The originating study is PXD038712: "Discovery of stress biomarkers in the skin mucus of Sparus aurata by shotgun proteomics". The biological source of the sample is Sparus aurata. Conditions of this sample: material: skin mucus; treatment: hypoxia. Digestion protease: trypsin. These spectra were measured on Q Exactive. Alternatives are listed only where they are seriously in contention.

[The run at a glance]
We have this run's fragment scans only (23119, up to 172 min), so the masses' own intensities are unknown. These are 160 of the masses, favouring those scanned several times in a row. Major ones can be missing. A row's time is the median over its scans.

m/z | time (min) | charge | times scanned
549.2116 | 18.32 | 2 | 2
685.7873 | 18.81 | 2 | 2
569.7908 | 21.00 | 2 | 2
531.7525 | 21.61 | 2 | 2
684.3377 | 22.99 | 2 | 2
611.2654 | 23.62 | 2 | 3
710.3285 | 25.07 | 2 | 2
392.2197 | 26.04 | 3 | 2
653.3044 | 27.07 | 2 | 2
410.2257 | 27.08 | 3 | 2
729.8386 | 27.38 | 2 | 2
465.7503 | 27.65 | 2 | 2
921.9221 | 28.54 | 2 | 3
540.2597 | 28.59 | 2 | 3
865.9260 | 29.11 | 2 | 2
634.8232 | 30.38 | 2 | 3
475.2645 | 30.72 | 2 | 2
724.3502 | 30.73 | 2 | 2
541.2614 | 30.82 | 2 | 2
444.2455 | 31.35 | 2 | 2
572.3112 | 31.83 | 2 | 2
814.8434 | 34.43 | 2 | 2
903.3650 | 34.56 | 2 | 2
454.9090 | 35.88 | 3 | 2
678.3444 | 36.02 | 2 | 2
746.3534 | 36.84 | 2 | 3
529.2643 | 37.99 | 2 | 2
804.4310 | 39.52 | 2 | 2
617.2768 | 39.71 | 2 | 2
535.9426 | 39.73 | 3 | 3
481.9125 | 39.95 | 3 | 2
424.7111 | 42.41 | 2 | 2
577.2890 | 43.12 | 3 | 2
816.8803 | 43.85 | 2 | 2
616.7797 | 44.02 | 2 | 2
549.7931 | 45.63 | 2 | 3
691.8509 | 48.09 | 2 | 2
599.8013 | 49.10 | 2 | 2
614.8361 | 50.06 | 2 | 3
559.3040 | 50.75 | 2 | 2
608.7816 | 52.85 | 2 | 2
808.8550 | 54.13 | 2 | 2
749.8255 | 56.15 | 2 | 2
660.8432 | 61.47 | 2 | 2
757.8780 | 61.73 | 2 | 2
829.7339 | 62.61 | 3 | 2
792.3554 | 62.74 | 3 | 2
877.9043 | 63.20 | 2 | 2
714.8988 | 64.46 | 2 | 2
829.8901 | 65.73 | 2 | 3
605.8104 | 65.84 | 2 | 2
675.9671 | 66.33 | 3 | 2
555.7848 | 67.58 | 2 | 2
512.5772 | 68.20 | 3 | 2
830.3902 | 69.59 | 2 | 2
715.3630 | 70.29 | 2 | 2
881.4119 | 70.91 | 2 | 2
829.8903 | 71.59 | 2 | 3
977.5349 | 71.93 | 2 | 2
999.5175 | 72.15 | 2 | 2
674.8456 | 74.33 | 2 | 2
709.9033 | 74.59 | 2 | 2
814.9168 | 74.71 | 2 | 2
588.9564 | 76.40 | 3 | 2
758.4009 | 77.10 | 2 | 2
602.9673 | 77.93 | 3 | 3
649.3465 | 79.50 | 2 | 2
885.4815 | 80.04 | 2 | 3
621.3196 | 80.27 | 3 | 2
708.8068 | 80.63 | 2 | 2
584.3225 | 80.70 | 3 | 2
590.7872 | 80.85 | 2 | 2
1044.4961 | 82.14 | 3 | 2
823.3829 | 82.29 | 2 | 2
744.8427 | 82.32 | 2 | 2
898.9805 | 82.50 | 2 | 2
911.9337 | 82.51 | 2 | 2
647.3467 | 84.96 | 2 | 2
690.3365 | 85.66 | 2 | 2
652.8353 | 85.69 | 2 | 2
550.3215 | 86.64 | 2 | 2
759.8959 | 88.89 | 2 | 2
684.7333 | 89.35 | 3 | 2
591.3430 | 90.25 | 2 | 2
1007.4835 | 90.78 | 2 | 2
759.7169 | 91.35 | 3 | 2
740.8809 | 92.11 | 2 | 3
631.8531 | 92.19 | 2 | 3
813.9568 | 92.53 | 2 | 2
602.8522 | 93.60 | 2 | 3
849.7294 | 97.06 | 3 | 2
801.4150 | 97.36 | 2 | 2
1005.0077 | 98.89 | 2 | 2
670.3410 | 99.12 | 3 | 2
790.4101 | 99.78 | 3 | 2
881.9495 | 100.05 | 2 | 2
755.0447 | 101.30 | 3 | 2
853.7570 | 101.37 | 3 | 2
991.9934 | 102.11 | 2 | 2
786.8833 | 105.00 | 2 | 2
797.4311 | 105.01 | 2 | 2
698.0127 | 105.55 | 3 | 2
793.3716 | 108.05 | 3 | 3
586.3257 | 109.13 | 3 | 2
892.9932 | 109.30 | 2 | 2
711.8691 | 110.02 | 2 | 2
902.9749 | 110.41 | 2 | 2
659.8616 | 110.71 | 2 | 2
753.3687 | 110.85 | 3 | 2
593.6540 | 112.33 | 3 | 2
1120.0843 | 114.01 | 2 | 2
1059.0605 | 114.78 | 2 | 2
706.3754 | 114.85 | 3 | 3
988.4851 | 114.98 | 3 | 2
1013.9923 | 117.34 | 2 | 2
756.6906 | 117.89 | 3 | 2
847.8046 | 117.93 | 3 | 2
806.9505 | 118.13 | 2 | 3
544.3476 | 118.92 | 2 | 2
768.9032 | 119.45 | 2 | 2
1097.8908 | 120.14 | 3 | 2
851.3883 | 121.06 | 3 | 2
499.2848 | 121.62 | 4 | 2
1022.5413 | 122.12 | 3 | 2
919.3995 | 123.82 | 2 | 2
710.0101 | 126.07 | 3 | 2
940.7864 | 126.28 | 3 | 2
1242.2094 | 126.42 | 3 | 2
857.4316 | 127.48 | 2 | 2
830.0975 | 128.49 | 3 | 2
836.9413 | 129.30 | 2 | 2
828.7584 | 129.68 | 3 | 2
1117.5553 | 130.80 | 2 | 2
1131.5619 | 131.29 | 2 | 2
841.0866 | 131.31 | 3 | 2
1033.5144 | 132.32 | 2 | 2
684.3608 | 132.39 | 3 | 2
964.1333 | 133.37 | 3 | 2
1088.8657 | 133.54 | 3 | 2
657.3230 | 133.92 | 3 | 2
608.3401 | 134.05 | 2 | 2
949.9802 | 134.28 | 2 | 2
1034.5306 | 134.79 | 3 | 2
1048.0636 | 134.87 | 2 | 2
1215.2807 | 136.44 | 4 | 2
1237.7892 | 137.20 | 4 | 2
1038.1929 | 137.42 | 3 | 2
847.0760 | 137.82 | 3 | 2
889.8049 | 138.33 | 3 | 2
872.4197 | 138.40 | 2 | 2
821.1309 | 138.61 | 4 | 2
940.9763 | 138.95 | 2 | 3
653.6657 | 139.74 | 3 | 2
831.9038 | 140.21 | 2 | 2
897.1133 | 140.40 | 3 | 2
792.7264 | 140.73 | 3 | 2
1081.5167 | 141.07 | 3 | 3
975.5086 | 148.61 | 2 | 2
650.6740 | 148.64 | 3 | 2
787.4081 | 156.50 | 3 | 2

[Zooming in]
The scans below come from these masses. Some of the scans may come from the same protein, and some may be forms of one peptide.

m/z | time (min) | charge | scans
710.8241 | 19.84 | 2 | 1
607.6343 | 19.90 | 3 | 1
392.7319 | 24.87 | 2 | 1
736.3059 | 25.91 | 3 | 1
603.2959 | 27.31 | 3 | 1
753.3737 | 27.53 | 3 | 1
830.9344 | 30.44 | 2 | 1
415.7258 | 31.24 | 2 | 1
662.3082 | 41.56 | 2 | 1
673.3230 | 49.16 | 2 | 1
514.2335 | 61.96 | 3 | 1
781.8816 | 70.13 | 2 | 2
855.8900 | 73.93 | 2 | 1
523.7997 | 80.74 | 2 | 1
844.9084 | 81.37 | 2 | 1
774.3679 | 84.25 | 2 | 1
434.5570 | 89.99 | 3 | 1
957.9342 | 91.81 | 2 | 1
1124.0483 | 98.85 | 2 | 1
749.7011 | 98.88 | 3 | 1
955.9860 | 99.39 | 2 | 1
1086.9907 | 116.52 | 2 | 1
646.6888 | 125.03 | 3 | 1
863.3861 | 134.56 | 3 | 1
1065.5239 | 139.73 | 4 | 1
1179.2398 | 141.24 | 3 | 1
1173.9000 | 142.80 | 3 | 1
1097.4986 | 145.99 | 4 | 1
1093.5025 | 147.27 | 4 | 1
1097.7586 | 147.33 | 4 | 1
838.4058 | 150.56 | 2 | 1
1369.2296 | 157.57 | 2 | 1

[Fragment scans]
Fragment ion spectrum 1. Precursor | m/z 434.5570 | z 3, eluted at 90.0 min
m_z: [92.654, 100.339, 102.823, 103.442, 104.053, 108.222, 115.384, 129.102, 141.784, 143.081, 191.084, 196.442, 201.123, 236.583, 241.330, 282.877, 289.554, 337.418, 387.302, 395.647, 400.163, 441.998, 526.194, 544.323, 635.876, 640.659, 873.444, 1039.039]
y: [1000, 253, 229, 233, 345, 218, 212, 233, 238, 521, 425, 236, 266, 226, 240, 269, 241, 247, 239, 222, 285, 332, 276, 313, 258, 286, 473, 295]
First choice: ISMPDVDFHLK (confidence 90%)
Source protein: AHNAK nucleoprotein (AHNAK, A0A671VWS5)
Annotation: immonium M (104.053), y1-H2O+ (129.102), b2+ (201.123), y4+ (544.323), y7+ (873.444)

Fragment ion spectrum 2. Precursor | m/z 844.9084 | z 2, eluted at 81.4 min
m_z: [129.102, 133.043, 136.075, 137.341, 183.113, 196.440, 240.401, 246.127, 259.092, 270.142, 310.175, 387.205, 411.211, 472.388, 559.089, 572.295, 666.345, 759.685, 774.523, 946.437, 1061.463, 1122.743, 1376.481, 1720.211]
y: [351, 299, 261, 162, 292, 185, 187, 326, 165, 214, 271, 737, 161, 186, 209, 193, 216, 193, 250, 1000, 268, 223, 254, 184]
First choice: LLC(cam)LQDPSNSNNWK (confidence 60%); alternatively other (confidence 40%)
Source protein: Lysine-specific demethylase (KDM3B, A0A671VC46), if the peptide is right
Annotation: y1-H2O+ (129.102), immonium C(cam) (133.043), b3+ (387.205), y8+ (946.437), y9+ (1061.463)

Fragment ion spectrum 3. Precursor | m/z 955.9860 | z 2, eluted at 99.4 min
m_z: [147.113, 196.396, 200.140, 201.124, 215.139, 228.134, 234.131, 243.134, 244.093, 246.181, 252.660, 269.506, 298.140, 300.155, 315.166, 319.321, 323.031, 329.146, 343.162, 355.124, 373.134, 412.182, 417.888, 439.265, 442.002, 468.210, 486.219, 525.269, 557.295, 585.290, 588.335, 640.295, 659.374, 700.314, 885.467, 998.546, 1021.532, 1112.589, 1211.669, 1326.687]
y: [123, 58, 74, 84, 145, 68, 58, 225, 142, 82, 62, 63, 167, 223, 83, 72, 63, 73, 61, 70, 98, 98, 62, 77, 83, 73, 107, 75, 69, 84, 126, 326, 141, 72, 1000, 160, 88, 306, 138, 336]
First choice: LEGADVDVNLPEANIDVK (confidence 99%)
Source protein: AHNAK nucleoprotein (AHNAK, A0A671VWS5)
Annotation: y1+ (147.113), int(NL-CO) (200.140), a2+ (215.139), int(NL) (228.134), b2+ (243.134), int(GAD) (244.093), y2+ (246.181), int(PEA) (298.140), b3+ (300.155), int(DVN) (329.146), int(NID) (343.162), int(EGAD) (373.134), int(PEAN) (412.182), b5-H2O+ (468.210), b5+ (486.219), int(PEANI) (525.269), a6+ (557.295), b6+ (585.290), y5+ (588.335), int(PEANID) (640.295), y6+ (659.374), b7+ (700.314), y8+ (885.467), y9+ (998.546), y10+ (1112.589), y11+ (1211.669), y12+ (1326.687)

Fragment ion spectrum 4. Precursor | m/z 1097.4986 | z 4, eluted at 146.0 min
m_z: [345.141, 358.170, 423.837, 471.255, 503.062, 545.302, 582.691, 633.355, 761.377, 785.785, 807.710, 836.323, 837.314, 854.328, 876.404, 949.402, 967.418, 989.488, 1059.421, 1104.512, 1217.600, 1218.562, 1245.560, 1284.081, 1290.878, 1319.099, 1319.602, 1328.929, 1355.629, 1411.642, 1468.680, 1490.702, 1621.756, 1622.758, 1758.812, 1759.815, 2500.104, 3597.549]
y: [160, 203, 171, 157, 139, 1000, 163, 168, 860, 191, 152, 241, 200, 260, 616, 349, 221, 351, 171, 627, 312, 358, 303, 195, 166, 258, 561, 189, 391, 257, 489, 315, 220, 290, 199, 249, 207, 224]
First choice: TQDM(ox)GSAFIQTQQLNAAMADTFLEHMC(cam)LLDIDSEPTTAR (confidence 90%)
Source protein: Pyruvate kinase (PKM, A0A671VT28)
Annotation: b3+ (345.141), int(QTQ) (358.170), int(IQTQ) (471.255), y5+ (545.302), y7+ (761.377), b8-H2O+ (836.323), b8-NH3+ (837.314), b8+ (854.328), y8+ (876.404), b9-H2O+ (949.402), b9+ (967.418), y9+ (989.488), y10+ (1104.512), y11+ (1217.600), y23++ (1319.099), y23++ M+1 (1319.602), y25++ (1411.642), y13+ (1490.702), y14+ (1621.756), y14+ M+1 (1622.758), y15+ (1758.812), y15+ M+1 (1759.815)

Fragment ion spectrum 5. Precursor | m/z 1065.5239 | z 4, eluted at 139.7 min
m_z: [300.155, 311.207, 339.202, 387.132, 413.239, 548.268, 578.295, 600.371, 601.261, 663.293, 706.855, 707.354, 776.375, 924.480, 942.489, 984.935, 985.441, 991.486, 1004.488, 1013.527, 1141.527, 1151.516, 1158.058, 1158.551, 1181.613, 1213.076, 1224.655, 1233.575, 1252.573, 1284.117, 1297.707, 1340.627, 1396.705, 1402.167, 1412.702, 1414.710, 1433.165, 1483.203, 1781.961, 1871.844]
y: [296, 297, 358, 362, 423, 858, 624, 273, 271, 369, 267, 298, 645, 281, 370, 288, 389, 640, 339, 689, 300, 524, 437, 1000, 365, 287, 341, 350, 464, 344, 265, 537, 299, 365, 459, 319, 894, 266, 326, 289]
First choice: AVENINSTIAPALVGQDVSVVEQERIDQMM(ox)LDLDGTENK with an M+1 precursor (confidence 80%); alternatively AVENINSTIAPALVGQ(deam)DVSVVEQERIDQMM(ox)LDLDGTENK (confidence 5%); alternatively other (confidence 15%)
The extra dalton could be deamidation or an isotope peak.
Source protein: phosphopyruvate hydratase (eno1b, A0A671XLL4)
Annotation, taking the likeliest candidate: b3+ (300.155), y5+ (548.268), y6+ (663.293), y7+ (776.375), b9-H2O+ (924.480), b9+ (942.489), y9+ (1004.488), b10+ (1013.527), y10+ (1151.516), b12+ (1181.613), y21++ (1233.575), y23++ (1340.627), y25++ (1433.165)

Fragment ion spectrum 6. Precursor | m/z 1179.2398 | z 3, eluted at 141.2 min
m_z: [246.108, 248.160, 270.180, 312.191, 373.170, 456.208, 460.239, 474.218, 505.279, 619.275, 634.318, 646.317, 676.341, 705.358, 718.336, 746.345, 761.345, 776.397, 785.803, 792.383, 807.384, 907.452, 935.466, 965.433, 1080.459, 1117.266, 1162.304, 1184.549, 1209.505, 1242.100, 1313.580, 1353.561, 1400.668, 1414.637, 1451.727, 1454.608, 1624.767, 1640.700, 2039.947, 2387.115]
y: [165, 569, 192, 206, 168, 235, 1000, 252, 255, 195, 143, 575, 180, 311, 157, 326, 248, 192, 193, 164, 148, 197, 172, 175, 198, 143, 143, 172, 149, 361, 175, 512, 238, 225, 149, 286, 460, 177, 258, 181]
First choice: TSGLDYVAVM(ox)PPHIADDLPLTENYMAAENMLK (confidence 90%)
Source protein: Biliverdin reductase B (BLVRB, A0A671VDX8)
Annotation: b3+ (246.108), int(VAV) (270.180), int(PLT) (312.191), int(SGLD) (373.170), b5-H2O+ (456.208), b5+ (474.218), y4+ (505.279), b6-H2O+ (619.275), y5+ (634.318), y6+ (705.358), b7-H2O+ (718.336), y7+ (776.397), b8+ (807.384), y10+ (1184.549), y22++ (1242.100), y11+ (1313.580), y25++ (1400.668), y12+ (1414.637), y14+ (1624.767)

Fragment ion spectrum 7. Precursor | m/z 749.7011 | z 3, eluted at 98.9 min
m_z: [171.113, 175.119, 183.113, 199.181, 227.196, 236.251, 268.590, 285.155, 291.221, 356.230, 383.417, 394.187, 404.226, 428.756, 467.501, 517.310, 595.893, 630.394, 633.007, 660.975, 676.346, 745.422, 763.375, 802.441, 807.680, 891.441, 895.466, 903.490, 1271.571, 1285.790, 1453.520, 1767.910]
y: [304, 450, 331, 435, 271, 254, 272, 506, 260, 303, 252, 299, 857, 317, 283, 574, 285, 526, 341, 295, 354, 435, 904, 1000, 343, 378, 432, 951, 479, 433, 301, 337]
First choice: VGVGAFPTEQDNETGDLLQTR (confidence 90%)
Source protein: Adenylosuccinate synthetase (adssl, A0A671TQW3)
Annotation: y1+ (175.119), int(GVGA) (285.155), y3+ (404.226), y4+ (517.310), y5+ (630.394), y6+ (745.422), y7+ (802.441), y8+ (903.490)

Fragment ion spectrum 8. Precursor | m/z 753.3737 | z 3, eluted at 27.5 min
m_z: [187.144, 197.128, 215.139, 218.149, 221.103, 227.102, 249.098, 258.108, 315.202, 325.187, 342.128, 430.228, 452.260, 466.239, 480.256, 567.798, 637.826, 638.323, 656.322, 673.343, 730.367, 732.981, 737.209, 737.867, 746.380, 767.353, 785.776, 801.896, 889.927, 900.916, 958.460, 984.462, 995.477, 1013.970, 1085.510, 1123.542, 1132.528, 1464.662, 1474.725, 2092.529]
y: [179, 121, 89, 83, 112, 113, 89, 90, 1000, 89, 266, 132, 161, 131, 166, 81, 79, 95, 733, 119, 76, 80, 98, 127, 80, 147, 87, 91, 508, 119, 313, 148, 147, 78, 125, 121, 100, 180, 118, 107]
First choice: LTQHPRPDVETAEQPEDPAK (confidence 99%)
Source protein: Putative zinc finger protein 66 (znf576.2, A0A671XIS4)
Annotation: a2+ (187.144), b2-H2O+ (197.128), b2+ (215.139), y2+ (218.149), int(PE) (227.102), int(EQ) (258.108), y3+ (315.202), b3-H2O+ (325.187), int(PED) (342.128), y4+ (430.228), a4+ (452.260), int(PRPD) (466.239), b4+ (480.256), b11++ (637.826), b11++ M+1 (638.323), y6+ (656.322), b12++ (673.343), b13++ (737.867), y7-NH3+ (767.353), b14++ (801.896), y16++ (889.927), y17++ (958.460), y9+ (984.462), y18-NH3++ (1013.970), y10+ (1085.510), b13+ (1474.725)

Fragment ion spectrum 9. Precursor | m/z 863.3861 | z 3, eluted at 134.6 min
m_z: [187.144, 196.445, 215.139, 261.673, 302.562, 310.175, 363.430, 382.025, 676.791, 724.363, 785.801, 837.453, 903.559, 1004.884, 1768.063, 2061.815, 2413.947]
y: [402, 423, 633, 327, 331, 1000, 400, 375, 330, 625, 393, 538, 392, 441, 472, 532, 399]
First choice: ITLDDANM(ox)ENC(cam)SEELLWLDYK (confidence 60%); alternatively other (confidence 40%)
Source protein: Pyruvate kinase (PKM, A0A671VT28), if the peptide is right
Annotation: a2+ (187.144), b2+ (215.139), y2+ (310.175), y5+ (724.363), y6+ (837.453)

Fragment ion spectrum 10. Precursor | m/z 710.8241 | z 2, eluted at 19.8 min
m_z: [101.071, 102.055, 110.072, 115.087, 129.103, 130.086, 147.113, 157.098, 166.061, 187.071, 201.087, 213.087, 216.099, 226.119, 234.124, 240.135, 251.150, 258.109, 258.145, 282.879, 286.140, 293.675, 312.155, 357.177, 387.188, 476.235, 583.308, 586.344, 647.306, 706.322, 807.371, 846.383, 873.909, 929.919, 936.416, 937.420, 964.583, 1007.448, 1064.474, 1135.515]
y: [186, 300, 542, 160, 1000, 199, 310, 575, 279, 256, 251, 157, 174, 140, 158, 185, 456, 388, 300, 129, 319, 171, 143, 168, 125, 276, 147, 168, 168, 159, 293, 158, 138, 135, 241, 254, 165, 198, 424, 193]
First choice: VGEAGAETTEAEEK (confidence 99%)
Source protein: Paralemmin 3 (palm3, A0A671U101)
Annotation: immonium E (102.055), a2+ (129.103), y1-NH3+ (130.086), y1+ (147.113), b2+ (157.098), int(GE) (187.071), int(EA) (201.087), int(GEA) (258.109), a3+ (258.145), b3+ (286.140), b4+ (357.177), y3-H2O+ (387.188), y4+ (476.235), y6+ (706.322), y7+ (807.371), y8+ (936.416), y8+ M+1 (937.420), y9+ (1007.448), y10+ (1064.474), y11+ (1135.515)

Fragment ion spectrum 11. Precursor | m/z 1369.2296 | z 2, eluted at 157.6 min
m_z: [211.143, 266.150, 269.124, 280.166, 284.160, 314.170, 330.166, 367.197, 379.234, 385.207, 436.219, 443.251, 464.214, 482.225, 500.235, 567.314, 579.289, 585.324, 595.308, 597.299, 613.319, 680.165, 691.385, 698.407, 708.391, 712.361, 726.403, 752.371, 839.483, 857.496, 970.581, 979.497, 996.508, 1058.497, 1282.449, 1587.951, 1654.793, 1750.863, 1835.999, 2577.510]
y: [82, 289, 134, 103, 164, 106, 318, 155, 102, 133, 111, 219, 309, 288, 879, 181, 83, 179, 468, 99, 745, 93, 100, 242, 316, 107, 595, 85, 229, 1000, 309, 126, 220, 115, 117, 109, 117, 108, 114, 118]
First choice: GNPVTQTANIESELAELLPSVTDLLL (confidence 60%); alternatively other (confidence 40%)
Source protein: Geranylgeranyl transferase type-2 subunit alpha (RABGGTA, A0A671TXI9), if the peptide is right
Annotation: int(PSV-H2O) (266.150), b3+ (269.124), int(PSV) (284.160), int(ELA) (314.170), int(IES) (330.166), int(PSVT) (385.207), int(TDLL) (443.251), int(PSVTD) (500.235), b6-H2O+ (579.289), b6+ (597.299), int(PSVTDL) (613.319), y8-H2O+ (839.483), y8+ (857.496), y9+ (970.581), b10+ (996.508), b16+ (1654.793)

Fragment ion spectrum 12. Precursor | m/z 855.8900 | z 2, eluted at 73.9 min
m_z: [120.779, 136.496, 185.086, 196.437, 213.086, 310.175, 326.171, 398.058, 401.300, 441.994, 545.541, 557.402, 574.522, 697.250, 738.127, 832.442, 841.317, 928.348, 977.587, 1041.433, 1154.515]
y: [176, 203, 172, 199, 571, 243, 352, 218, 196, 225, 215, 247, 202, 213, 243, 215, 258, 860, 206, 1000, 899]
First choice: GSSPDIILSGDDEDYK (confidence 90%)
Source protein: AHNAK nucleoprotein (AHNAK, A0A671VWS5)
Annotation: int(PD) (213.086), y2+ (310.175), int(PDI) (326.171), y7+ (841.317), y8+ (928.348), y9+ (1041.433), y10+ (1154.515)

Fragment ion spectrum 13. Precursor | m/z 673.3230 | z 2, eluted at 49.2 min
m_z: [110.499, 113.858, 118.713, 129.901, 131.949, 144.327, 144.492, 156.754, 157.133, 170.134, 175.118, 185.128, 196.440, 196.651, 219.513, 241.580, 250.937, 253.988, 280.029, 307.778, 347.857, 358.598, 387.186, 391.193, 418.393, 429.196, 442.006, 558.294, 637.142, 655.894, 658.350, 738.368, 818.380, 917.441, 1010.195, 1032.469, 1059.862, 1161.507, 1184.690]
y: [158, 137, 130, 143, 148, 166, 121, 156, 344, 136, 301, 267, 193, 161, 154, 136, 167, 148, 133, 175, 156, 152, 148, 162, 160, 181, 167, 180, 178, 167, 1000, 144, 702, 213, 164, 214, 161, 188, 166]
First choice: LAEDVC(cam)PGITDR (confidence 99%)
Source protein: non-specific serine/threonine protein kinase (stk26, A0A671TNA9)
Annotation: a2+ (157.133), y1+ (175.118), b2+ (185.128), int(GITD) (387.186), y3+ (391.193), b4+ (429.196), y6+ (658.350), y7+ (818.380), y8+ (917.441), y9+ (1032.469), y10+ (1161.507)

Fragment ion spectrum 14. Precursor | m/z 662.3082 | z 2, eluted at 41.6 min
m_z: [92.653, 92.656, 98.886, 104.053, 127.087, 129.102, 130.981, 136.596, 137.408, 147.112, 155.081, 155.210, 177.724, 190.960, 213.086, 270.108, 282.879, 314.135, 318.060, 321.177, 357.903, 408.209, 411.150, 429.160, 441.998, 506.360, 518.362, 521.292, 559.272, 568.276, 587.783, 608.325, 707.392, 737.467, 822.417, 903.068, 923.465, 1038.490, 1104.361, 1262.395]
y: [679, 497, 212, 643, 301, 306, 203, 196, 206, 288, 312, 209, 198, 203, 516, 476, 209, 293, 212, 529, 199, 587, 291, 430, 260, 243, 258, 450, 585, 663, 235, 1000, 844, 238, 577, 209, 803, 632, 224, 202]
First choice: MGPDTDVSLSSSK (confidence 99%)
Source protein: AHNAK nucleoprotein (AHNAK, A0A671VWS5)
Annotation: immonium M (104.053), int(GP-CO) (127.087), y1-H2O+ (129.102), y1+ (147.112), int(GP) (155.081), int(PD) (213.086), int(GPD) (270.108), int(PDT) (314.135), y3+ (321.177), y4+ (408.209), int(PDTD) (429.160), y5+ (521.292), y11-H2O++ (559.272), y11++ (568.276), y12-H2O++ (587.783), y6+ (608.325), y7+ (707.392), y8+ (822.417), y9+ (923.465), y10+ (1038.490)

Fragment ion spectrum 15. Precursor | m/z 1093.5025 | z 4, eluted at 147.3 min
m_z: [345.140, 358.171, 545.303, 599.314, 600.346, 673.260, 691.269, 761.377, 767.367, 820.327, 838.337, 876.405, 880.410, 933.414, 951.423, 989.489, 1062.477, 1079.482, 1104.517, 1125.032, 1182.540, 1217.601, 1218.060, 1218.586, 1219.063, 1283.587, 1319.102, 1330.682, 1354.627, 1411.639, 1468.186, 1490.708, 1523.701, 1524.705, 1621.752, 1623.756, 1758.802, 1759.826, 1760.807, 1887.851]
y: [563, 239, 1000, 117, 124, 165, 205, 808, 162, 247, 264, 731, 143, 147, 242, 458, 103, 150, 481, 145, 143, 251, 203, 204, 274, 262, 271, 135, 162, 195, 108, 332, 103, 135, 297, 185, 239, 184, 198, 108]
Against scan 4, this peptide measures about 15.98 Da lighter. Shared peaks include that scan's y9+, y10+, y11+, y13+, y14+, y15+, y23++ and y25++. Moved by the same mass: scan 4's b8+ to 838.337, b9+ to 951.423.
First choice: TQDMGSAFIQTQQLNAAMADTFLEHMC(cam)LLDIDSEPTTAR (confidence 99%)
Source protein: Pyruvate kinase (PKM, A0A671VT28)
Annotation: b3+ (345.140), int(QTQ) (358.171), y5+ (545.303), b7-H2O+ (673.260), b7+ (691.269), y7+ (761.377), b8-H2O+ (820.327), b8+ (838.337), y8+ (876.405), b9-H2O+ (933.414), b9+ (951.423), y9+ (989.489), b10+ (1079.482), y10+ (1104.517), y19++ (1125.032), y20++ (1182.540), y11+ (1217.601), y21++ (1218.060), y22++ (1283.587), y23++ (1319.102), y12+ (1330.682), y24++ (1354.627), y25++ (1411.639), y26++ (1468.186), y13+ (1490.708), y27-NH3++ (1523.701), y14+ (1621.752), y15+ (1758.802), y16+ (1887.851)

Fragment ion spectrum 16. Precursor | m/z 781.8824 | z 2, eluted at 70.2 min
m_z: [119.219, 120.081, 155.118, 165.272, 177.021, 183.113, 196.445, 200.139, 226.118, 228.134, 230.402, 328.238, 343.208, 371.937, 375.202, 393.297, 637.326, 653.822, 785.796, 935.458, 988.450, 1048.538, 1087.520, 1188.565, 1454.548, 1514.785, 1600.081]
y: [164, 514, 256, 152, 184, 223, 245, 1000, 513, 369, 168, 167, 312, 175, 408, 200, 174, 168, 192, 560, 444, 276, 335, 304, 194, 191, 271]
First choice: NLFTVAQNEHFDK (confidence 90%)
Source protein: Sulfotransferase (LOC115596269, A0A671YQA9)
Annotation: immonium F (120.081), a2+ (200.139), b2+ (228.134), b3+ (375.202), y8+ (988.450), y9+ (1087.520), y10+ (1188.565)

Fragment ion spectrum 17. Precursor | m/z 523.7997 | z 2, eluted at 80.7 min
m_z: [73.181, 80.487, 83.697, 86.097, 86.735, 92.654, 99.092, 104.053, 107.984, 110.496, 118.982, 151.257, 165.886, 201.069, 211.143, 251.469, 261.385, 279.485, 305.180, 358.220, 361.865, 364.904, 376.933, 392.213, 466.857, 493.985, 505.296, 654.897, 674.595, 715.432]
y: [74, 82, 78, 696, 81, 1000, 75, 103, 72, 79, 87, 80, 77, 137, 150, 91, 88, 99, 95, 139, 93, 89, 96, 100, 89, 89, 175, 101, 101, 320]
First choice: MSIPIISGTK (confidence 90%)
Source protein: AHNAK nucleoprotein (AHNAK, A0A671VWS5)
Annotation: immonium L/I (86.097), immonium M (104.053), b2-H2O+ (201.069), y3+ (305.180), y7++ (358.220), y4+ (392.213), y5+ (505.296), y7+ (715.432)

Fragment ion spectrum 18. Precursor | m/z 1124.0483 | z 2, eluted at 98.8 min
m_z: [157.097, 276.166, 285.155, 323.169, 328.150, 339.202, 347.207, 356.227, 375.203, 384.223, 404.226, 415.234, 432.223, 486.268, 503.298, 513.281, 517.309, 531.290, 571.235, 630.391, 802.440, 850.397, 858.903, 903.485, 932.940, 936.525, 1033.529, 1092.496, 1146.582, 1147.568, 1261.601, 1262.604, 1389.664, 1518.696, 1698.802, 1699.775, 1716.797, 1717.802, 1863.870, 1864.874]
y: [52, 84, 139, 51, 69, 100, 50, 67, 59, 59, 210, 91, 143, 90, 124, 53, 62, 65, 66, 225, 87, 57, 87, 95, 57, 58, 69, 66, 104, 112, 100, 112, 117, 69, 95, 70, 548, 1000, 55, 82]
The same neutral mass as scan 7, in a different charge state and at about the same time. The peaks in common include that scan's y3+, y4+, y5+, y7+ and y8+.
First choice: VGVGAFPTEQDNETGDLLQTR (confidence 99%)
Source protein: Adenylosuccinate synthetase (adssl, A0A671TQW3)
Annotation: b2+ (157.097), y2+ (276.166), int(GVGA) (285.155), int(PTE) (328.150), a5+ (356.227), int(VGAF) (375.203), b5+ (384.223), y3+ (404.226), a6+ (503.298), b6-H2O+ (513.281), y4+ (517.309), b6+ (531.290), int(PTEQD) (571.235), y5+ (630.391), y7+ (802.440), y15-NH3++ (850.397), y15++ (858.903), y8+ (903.485), y10+ (1146.582), y11+ (1261.601), y11+ M+1 (1262.604), y12+ (1389.664), y13+ (1518.696), y15-H2O+ (1698.802), y15-NH3+ (1699.775), y15+ (1716.797), y15+ M+1 (1717.802), y16+ (1863.870), y16+ M+1 (1864.874)

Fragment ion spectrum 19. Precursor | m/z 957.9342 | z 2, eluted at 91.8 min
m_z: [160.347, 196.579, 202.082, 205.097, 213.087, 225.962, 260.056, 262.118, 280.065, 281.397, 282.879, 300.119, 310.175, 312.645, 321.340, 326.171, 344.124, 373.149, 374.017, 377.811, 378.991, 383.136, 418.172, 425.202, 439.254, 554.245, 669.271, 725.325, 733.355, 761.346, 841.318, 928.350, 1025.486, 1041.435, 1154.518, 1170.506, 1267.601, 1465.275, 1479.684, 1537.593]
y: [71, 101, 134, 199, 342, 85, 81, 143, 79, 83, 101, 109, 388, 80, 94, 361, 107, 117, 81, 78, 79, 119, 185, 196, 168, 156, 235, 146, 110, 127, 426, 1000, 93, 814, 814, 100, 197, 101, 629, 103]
Against scan 12, this peptide measures about 204.09 Da heavier. Shared peaks include that scan's y2+, y7+, y8+, y9+ and y10+.
First choice: FGGSSPDIILSGDDEDYK (confidence 99%)
Source protein: AHNAK nucleoprotein (AHNAK, A0A671VWS5)
Annotation: int(GGS) (202.082), b2+ (205.097), int(PD) (213.087), b3+ (262.118), int(SPD) (300.119), y2+ (310.175), int(PDI) (326.171), b5-H2O+ (418.172), y3+ (425.202), int(PDII) (439.254), y4+ (554.245), y5+ (669.271), a8+ (733.355), b8+ (761.346), y7+ (841.318), y8+ (928.350), y9+ (1041.435), y10+ (1154.518), y11+ (1267.601), y13+ (1479.684)

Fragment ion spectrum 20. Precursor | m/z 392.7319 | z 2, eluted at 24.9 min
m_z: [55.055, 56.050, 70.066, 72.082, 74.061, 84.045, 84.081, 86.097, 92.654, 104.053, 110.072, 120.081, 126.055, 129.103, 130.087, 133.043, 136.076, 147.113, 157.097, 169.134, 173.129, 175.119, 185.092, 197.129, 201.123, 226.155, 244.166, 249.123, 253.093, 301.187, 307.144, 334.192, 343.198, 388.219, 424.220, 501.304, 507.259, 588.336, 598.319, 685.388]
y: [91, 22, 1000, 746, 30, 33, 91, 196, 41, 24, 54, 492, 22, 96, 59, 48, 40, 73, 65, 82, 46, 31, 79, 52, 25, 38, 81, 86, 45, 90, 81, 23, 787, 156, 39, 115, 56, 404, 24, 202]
First choice: VPSISGPK (confidence 99%)
Source protein: AHNAK nucleoprotein (AHNAK, A0A671VWS5)
Annotation: immonium P (70.066), immonium V (72.082), immonium K-NH3 (84.081), immonium L/I (86.097), y1-H2O+ (129.103), y1-NH3+ (130.087), y1+ (147.113), int(PS-CO) (157.097), a2+ (169.134), int(SI-CO) (173.129), int(PS) (185.092), b2+ (197.129), int(SI) (201.123), y2-H2O+ (226.155), y2+ (244.166), y3+ (301.187), y7-H2O++ (334.192), y7++ (343.198), y4+ (388.219), y5+ (501.304), y6+ (588.336), y7+ (685.388)

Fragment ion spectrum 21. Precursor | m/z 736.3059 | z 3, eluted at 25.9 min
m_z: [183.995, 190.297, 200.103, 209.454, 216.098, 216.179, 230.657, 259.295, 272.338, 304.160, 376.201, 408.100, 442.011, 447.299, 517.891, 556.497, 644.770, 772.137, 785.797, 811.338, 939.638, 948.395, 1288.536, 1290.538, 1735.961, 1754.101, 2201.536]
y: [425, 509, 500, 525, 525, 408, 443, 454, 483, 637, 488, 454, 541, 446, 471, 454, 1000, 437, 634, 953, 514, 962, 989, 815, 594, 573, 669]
First choice: AAAGGSSGASSDPENHFAC(cam)EER (confidence 60%); alternatively other (confidence 40%)
Source protein: Ubiquitin carboxyl-terminal hydrolase 47 (USP47, A0A671XKL7), if the peptide is right
Annotation: int(AAG) (200.103), int(SGA) (216.098), y2+ (304.160), y10++ (644.770), y6+ (811.338), y7+ (948.395), y10+ (1288.536)

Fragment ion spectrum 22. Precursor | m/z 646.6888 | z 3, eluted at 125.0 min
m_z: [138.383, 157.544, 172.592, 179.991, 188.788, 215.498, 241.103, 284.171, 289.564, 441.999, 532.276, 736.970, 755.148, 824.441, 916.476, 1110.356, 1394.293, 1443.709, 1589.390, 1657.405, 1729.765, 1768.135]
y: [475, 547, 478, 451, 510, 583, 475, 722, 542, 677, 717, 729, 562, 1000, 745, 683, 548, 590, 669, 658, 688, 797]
First choice: VPSIYAIGDVVAGPMLAHK (confidence 60%); alternatively other (confidence 40%)
Source protein: Dihydrolipoyl dehydrogenase (DLD, A0A671UEK6), if the peptide is right
Annotation: y2+ (284.171), y8+ (824.441), b9+ (916.476)

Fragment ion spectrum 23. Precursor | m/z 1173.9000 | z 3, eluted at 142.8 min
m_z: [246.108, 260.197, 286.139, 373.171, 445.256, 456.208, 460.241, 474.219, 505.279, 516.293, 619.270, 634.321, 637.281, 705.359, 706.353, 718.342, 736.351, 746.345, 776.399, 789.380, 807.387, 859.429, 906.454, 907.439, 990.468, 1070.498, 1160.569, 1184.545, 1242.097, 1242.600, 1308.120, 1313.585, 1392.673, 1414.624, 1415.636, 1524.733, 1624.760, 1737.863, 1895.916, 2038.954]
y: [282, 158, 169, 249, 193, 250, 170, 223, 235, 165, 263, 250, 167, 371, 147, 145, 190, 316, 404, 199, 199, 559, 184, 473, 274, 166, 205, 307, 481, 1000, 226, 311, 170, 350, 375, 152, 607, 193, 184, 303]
Relative to scan 6, the neutral mass is about 16.02 Da lighter. Shared peaks include that scan's y5+, y6+, y7+, y10+, y11+, y12+, y14+ and y22++. Moved by the same mass, divided by the ion's charge: that scan's y25++ to 1392.673.
First choice: TSGLDYVAVMPPHIADDLPLTENYMAAENMLK (confidence 99%)
Source protein: Biliverdin reductase B (BLVRB, A0A671VDX8)
Annotation: b3+ (246.108), y2+ (260.197), int(GLD) (286.139), int(SGLD) (373.171), int(PPHI) (445.256), b5-H2O+ (456.208), b5+ (474.219), y4+ (505.279), int(PPHIA) (516.293), b6-H2O+ (619.270), y5+ (634.321), b6+ (637.281), y6+ (705.359), b7-H2O+ (718.342), b7+ (736.351), y7+ (776.399), b8-H2O+ (789.380), b8+ (807.387), b9+ (906.454), y8+ (907.439), y9+ (1070.498), y10+ (1184.545), y22++ (1242.097), y22++ M+1 (1242.600), y11+ (1313.585), y25++ (1392.673), y12+ (1414.624), y12+ M+1 (1415.636), y14+ (1624.760), y15+ (1737.863), b18+ (1895.916), y18+ (2038.954)

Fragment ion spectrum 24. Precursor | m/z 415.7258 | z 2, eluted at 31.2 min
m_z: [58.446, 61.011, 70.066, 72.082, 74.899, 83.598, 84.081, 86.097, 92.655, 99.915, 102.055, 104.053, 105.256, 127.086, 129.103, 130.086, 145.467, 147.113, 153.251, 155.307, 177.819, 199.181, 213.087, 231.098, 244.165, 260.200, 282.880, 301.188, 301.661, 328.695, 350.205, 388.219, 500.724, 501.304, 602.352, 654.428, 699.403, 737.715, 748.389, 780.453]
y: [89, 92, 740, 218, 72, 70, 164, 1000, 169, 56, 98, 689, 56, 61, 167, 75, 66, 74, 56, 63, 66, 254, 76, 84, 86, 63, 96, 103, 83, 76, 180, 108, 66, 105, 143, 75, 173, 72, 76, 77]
First choice: MPTISGPK (confidence 99%)
Source protein: AHNAK nucleoprotein (AHNAK, A0A671VWS5)
Annotation: immonium P (70.066), immonium K-NH3 (84.081), immonium L/I (86.097), immonium M (104.053), y1-H2O+ (129.103), y1-NH3+ (130.086), y1+ (147.113), y2+ (244.165), y3+ (301.188), y7++ (350.205), y4+ (388.219), y5+ (501.304), y6+ (602.352), y7+ (699.403)

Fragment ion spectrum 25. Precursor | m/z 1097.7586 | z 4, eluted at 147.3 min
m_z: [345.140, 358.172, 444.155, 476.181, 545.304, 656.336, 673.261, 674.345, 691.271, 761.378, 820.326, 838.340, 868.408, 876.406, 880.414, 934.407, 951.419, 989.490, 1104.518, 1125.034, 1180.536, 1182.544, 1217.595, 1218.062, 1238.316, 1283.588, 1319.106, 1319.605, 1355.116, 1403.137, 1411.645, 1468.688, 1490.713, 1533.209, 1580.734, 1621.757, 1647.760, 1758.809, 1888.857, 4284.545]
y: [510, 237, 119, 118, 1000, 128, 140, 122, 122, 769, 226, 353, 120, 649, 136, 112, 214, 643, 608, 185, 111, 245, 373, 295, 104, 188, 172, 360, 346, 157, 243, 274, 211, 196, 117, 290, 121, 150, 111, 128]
First choice: TQDMGSAFIQTQQLNAAM(ox)ADTFLEHMC(cam)LLDIDSEPTTAR with an M+1 precursor (confidence 90%); alternatively TQDMGSAFIQTQQLN(deam)AAM(ox)ADTFLEHMC(cam)LLDIDSEPTTAR (confidence 5%)
The extra dalton could be deamidation or an isotope peak.
Source protein: Pyruvate kinase (PKM, A0A671VT28)
Annotation, taking the likeliest candidate: b3+ (345.140), int(QTQ) (358.172), b4+ (476.181), y5+ (545.304), y6-H2O+ (656.336), b7-H2O+ (673.261), y6+ (674.345), b7+ (691.271), y7+ (761.378), b8-H2O+ (820.326), b8+ (838.340), y8+ (876.406), b9+ (951.419), y9+ (989.490), y10+ (1104.518), y19++ (1125.034), b11+ (1180.536), y20++ (1182.544), y11+ (1217.595), y21++ (1218.062), y13+ (1490.713), y14+ (1621.757), y15+ (1758.809)

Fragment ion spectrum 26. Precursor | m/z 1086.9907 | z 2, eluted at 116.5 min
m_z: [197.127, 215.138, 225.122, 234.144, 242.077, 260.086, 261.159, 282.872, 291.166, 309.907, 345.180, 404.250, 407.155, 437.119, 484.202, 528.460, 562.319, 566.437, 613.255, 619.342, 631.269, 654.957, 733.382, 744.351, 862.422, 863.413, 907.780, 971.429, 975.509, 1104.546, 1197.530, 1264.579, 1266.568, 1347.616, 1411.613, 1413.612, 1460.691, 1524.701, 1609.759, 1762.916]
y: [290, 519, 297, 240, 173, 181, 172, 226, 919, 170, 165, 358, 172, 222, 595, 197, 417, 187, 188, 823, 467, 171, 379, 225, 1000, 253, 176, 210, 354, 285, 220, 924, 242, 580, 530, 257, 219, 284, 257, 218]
First choice: EIGSDFLM(ox)C(cam)EIENGGTLGSK (confidence 99%)
Source protein: Pyruvate kinase (PKM, A0A671VT28)
Annotation: a2+ (215.138), b2-H2O+ (225.122), y2+ (234.144), int(GSD-H2O) (242.077), int(GSD) (260.086), int(FL) (261.159), y3+ (291.166), y4+ (404.250), int(GSDF) (407.155), b5-H2O+ (484.202), y6+ (562.319), y7+ (619.342), b6-H2O+ (631.269), y8+ (733.382), b7-H2O+ (744.351), y9+ (862.422), y10+ (975.509), y11+ (1104.546), y12+ (1264.579), y13-CH4SO+ (1347.616), y13+ (1411.613), y14+ (1524.701)

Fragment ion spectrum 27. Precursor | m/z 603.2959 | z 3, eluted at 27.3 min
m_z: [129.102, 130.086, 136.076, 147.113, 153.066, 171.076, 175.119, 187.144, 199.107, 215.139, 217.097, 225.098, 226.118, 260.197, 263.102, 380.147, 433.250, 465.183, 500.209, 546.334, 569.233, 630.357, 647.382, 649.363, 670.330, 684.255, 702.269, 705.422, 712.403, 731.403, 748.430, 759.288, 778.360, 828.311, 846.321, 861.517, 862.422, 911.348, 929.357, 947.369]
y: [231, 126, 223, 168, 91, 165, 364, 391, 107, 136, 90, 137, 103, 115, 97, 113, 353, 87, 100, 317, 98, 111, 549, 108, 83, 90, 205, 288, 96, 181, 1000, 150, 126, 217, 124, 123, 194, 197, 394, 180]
First choice: HSSTSSDGSTITTITR(cit)R (confidence 80%); alternatively HSSTSSDGSTITTITRR(cit) (confidence 10%)
The peaks do not settle the modification site.
Source protein: AHNAK nucleoprotein (AHNAK, A0A671VWS5)
Annotation, taking the likeliest candidate: y1+ (175.119), int(TI-CO) (187.144), int(TI) (215.139), b2+ (225.098), b8++ (380.147), y3+ (433.250), b10-H2O++ (465.183), b5+ (500.209), y4+ (546.334), b6-H2O+ (569.233), y5-NH3+ (630.357), y5+ (647.382), b7-H2O+ (684.255), b7+ (702.269), y6-NH3+ (731.403), y6+ (748.430), b8+ (759.288), b9-H2O+ (828.311), b9+ (846.321), y7+ (861.517), b10-H2O+ (929.357), b10+ (947.369)

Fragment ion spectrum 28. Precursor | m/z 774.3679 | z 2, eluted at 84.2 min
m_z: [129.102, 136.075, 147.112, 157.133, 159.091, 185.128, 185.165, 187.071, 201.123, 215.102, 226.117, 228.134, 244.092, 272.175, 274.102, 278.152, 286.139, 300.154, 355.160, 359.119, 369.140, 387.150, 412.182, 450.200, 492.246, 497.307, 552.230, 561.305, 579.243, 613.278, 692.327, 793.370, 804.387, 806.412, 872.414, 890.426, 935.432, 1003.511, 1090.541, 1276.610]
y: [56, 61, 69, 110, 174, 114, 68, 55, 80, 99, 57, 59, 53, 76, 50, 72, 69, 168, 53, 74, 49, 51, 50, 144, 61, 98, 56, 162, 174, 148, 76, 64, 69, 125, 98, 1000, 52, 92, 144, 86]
First choice: GDVDASLPTIEGDMK (confidence 99%)
Source protein: AHNAK nucleoprotein (AHNAK, A0A671VWS5)
Annotation: y1-H2O+ (129.102), y1+ (147.112), int(DA) (187.071), int(SL) (201.123), int(DV) (215.102), int(DAS) (274.102), y2+ (278.152), int(VDA) (286.139), int(IEG) (300.154), b4-H2O+ (369.140), b4+ (387.150), y4+ (450.200), y5+ (579.243), int(PTIEGD) (613.278), y6+ (692.327), y7+ (793.370), y8-H2O+ (872.414), y8+ (890.426), y9+ (1003.511), y10+ (1090.541), y12+ (1276.610)

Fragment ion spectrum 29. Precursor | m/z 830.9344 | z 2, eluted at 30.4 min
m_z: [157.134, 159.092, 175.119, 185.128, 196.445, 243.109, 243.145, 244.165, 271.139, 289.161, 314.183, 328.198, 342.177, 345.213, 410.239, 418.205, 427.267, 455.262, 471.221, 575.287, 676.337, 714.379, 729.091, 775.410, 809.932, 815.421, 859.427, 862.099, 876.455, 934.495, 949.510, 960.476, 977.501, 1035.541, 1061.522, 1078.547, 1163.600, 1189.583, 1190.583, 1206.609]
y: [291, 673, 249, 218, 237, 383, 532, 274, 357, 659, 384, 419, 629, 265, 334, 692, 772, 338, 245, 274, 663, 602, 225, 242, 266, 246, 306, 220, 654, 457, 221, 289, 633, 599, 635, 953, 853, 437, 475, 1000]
First choice: LAGGGVQTTTVTR(cit)EGGR (confidence 90%)
Source protein: AHNAK nucleoprotein (AHNAK, A0A671VWS5)
Annotation: a2+ (157.134), y1+ (175.119), b2+ (185.128), int(AGGG) (243.109), int(GGGV) (271.139), y3+ (289.161), int(GGVQ) (342.177), y4+ (418.205), a6+ (427.267), b6+ (455.262), y5+ (575.287), y6+ (676.337), y7+ (775.410), y8-NH3+ (859.427), y8+ (876.455), y9-NH3+ (960.476), y9+ (977.501), y10-NH3+ (1061.522), y10+ (1078.547), y11-NH3+ (1189.583), y11-NH3+ M+1 (1190.583), y11+ (1206.609)

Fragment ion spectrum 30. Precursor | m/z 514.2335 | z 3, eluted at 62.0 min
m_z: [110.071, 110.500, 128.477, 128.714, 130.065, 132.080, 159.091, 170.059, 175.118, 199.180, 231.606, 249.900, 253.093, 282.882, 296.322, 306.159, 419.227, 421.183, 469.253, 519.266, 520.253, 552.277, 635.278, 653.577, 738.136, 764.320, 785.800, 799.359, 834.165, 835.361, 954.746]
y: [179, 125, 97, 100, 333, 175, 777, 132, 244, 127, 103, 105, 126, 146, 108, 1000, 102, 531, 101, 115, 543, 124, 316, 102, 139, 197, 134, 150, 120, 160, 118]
First choice: PAHDVWAEDVDMR (confidence 99%)
Source protein: Pyruvate kinase (PKM, A0A671VT28)
Annotation: immonium H (110.071), immonium W (159.091), y1+ (175.118), int(HD) (253.093), b3+ (306.159), b4+ (421.183), b5+ (520.253), y5+ (635.278), y6+ (764.320), y7+ (835.361)

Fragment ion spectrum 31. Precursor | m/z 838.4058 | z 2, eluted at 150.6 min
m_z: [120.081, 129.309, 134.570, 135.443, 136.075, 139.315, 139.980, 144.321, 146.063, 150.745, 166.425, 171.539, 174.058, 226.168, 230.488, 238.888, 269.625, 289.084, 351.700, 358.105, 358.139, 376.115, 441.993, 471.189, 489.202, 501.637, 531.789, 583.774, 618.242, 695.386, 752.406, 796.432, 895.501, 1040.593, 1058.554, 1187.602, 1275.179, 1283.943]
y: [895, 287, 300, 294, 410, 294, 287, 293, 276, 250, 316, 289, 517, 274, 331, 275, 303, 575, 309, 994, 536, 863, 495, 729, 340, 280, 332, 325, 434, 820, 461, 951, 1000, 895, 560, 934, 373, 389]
First choice: (ac)-MDSLEYVTPYLFR (confidence 99%)
Source protein: Sulfotransferase (LOC115596269, A0A671YQA9)
Annotation: immonium F (120.081), immonium Y (136.075), a1+ (146.063), b1+ (174.058), b2+ (289.084), b3-H2O+ (358.105), b3+ (376.115), b4-H2O+ (471.189), b4+ (489.202), b5+ (618.242), y5+ (695.386), y6+ (796.432), y7+ (895.501), y8+ (1058.554), y9+ (1187.602)

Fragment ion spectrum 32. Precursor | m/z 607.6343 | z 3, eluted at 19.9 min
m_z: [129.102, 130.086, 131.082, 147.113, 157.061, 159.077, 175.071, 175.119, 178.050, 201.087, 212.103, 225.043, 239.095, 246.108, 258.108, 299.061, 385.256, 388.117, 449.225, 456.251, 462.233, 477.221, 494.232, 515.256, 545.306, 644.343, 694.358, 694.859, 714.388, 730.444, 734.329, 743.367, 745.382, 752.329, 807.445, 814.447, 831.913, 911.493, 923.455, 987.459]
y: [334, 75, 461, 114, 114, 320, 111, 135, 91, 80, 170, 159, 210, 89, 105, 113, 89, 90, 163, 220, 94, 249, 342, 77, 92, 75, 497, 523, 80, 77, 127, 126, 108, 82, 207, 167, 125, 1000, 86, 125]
First choice: SASSTPNAGHPPTAPTTAR (confidence 90%)
Source protein: Dual E2 ubiquitin-conjugating enzyme/E3 ubiquitin-protein ligase BIRC6 (BIRC6, A0A671VE82)
Annotation: a2+ (131.082), int(SS-H2O) (157.061), b2+ (159.077), int(SS) (175.071), y1+ (175.119), int(PN) (212.103), b3+ (246.108), y9++ (456.251), int(PNAGH) (477.221), y5+ (545.306), y14++ (694.358), y14++ M+1 (694.859), y8+ (814.447), y17++ (831.913), y9+ (911.493)

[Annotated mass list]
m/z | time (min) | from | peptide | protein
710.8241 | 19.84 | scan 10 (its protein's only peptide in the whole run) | VGEAGAETTEAEEK | palm3 (rests on one peptide)
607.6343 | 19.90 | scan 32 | SASSTPNAGHPPTAPTTAR | BIRC6
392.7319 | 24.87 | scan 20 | VPSISGPK | AHNAK
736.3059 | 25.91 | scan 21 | AAAGGSSGASSDPENHFAC(cam)EER (uncertain) | USP47, if the peptide is right
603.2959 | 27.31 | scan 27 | HSSTSSDGSTITTITR(cit)R (site uncertain) | AHNAK
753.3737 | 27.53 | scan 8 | LTQHPRPDVETAEQPEDPAK | znf576.2
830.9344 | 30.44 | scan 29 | LAGGGVQTTTVTR(cit)EGGR | AHNAK
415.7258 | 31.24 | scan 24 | MPTISGPK | AHNAK
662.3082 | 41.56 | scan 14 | MGPDTDVSLSSSK | AHNAK
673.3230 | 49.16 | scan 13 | LAEDVC(cam)PGITDR | stk26
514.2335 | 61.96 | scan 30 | PAHDVWAEDVDMR | PKM
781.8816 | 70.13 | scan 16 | NLFTVAQNEHFDK | Sulfotransferase (A0A671YQA9)
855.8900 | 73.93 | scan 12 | GSSPDIILSGDDEDYK | AHNAK
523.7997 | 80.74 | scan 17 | MSIPIISGTK | AHNAK
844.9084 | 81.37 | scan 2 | LLC(cam)LQDPSNSNNWK (uncertain) | KDM3B, if the peptide is right
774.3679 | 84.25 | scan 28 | GDVDASLPTIEGDMK | AHNAK
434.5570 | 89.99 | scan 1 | ISMPDVDFHLK | AHNAK
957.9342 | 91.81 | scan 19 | FGGSSPDIILSGDDEDYK | AHNAK
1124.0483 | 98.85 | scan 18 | VGVGAFPTEQDNETGDLLQTR | adssl
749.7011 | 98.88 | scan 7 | VGVGAFPTEQDNETGDLLQTR | adssl
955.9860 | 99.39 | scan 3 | LEGADVDVNLPEANIDVK | AHNAK
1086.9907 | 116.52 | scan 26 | EIGSDFLM(ox)C(cam)EIENGGTLGSK | PKM
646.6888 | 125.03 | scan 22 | VPSIYAIGDVVAGPMLAHK (uncertain) | DLD, if the peptide is right
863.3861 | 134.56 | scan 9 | ITLDDANM(ox)ENC(cam)SEELLWLDYK (uncertain) | PKM, if the peptide is right
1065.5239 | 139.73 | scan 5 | AVENINSTIAPALVGQDVSVVEQERIDQMM(ox)LDLDGTENK with an M+1 precursor (uncertain) | eno1b
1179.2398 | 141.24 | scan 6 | TSGLDYVAVM(ox)PPHIADDLPLTENYMAAENMLK | BLVRB
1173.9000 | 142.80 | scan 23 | TSGLDYVAVMPPHIADDLPLTENYMAAENMLK | BLVRB
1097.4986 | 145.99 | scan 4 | TQDM(ox)GSAFIQTQQLNAAMADTFLEHMC(cam)LLDIDSEPTTAR | PKM
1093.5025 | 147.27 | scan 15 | TQDMGSAFIQTQQLNAAMADTFLEHMC(cam)LLDIDSEPTTAR | PKM
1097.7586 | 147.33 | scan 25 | TQDMGSAFIQTQQLNAAM(ox)ADTFLEHMC(cam)LLDIDSEPTTAR with an M+1 precursor | PKM
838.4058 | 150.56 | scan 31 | (ac)-MDSLEYVTPYLFR | Sulfotransferase (A0A671YQA9)
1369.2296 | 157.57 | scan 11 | GNPVTQTANIESELAELLPSVTDLLL (uncertain) | RABGGTA, if the peptide is right

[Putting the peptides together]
- Scans 1, 3, 12, 14, 17, 19, 20, 24, 27, 28 and 29: 11 peptides of AHNAK nucleoprotein (AHNAK, A0A671VWS5). These scans cover residues 51-68, 95-111, 185-201, 504-516, 815-824, 1235-1252, 2635-2642, 2873-2880, 3512-3522 and 4177-4191 of its 6582 residues.
- Scans 4, 15, 25, 26 and 30: 3 peptides of Pyruvate kinase (PKM, A0A671VT28). These scans cover residues 27-65, 209-228 and 499-511 of its 553 residues. Scan 9 may belong here too.
- Scans 16 and 31: 2 peptides of Sulfotransferase (LOC115596269, A0A671YQA9). These scans cover residues 1-13 and 261-273 of its 302 residues.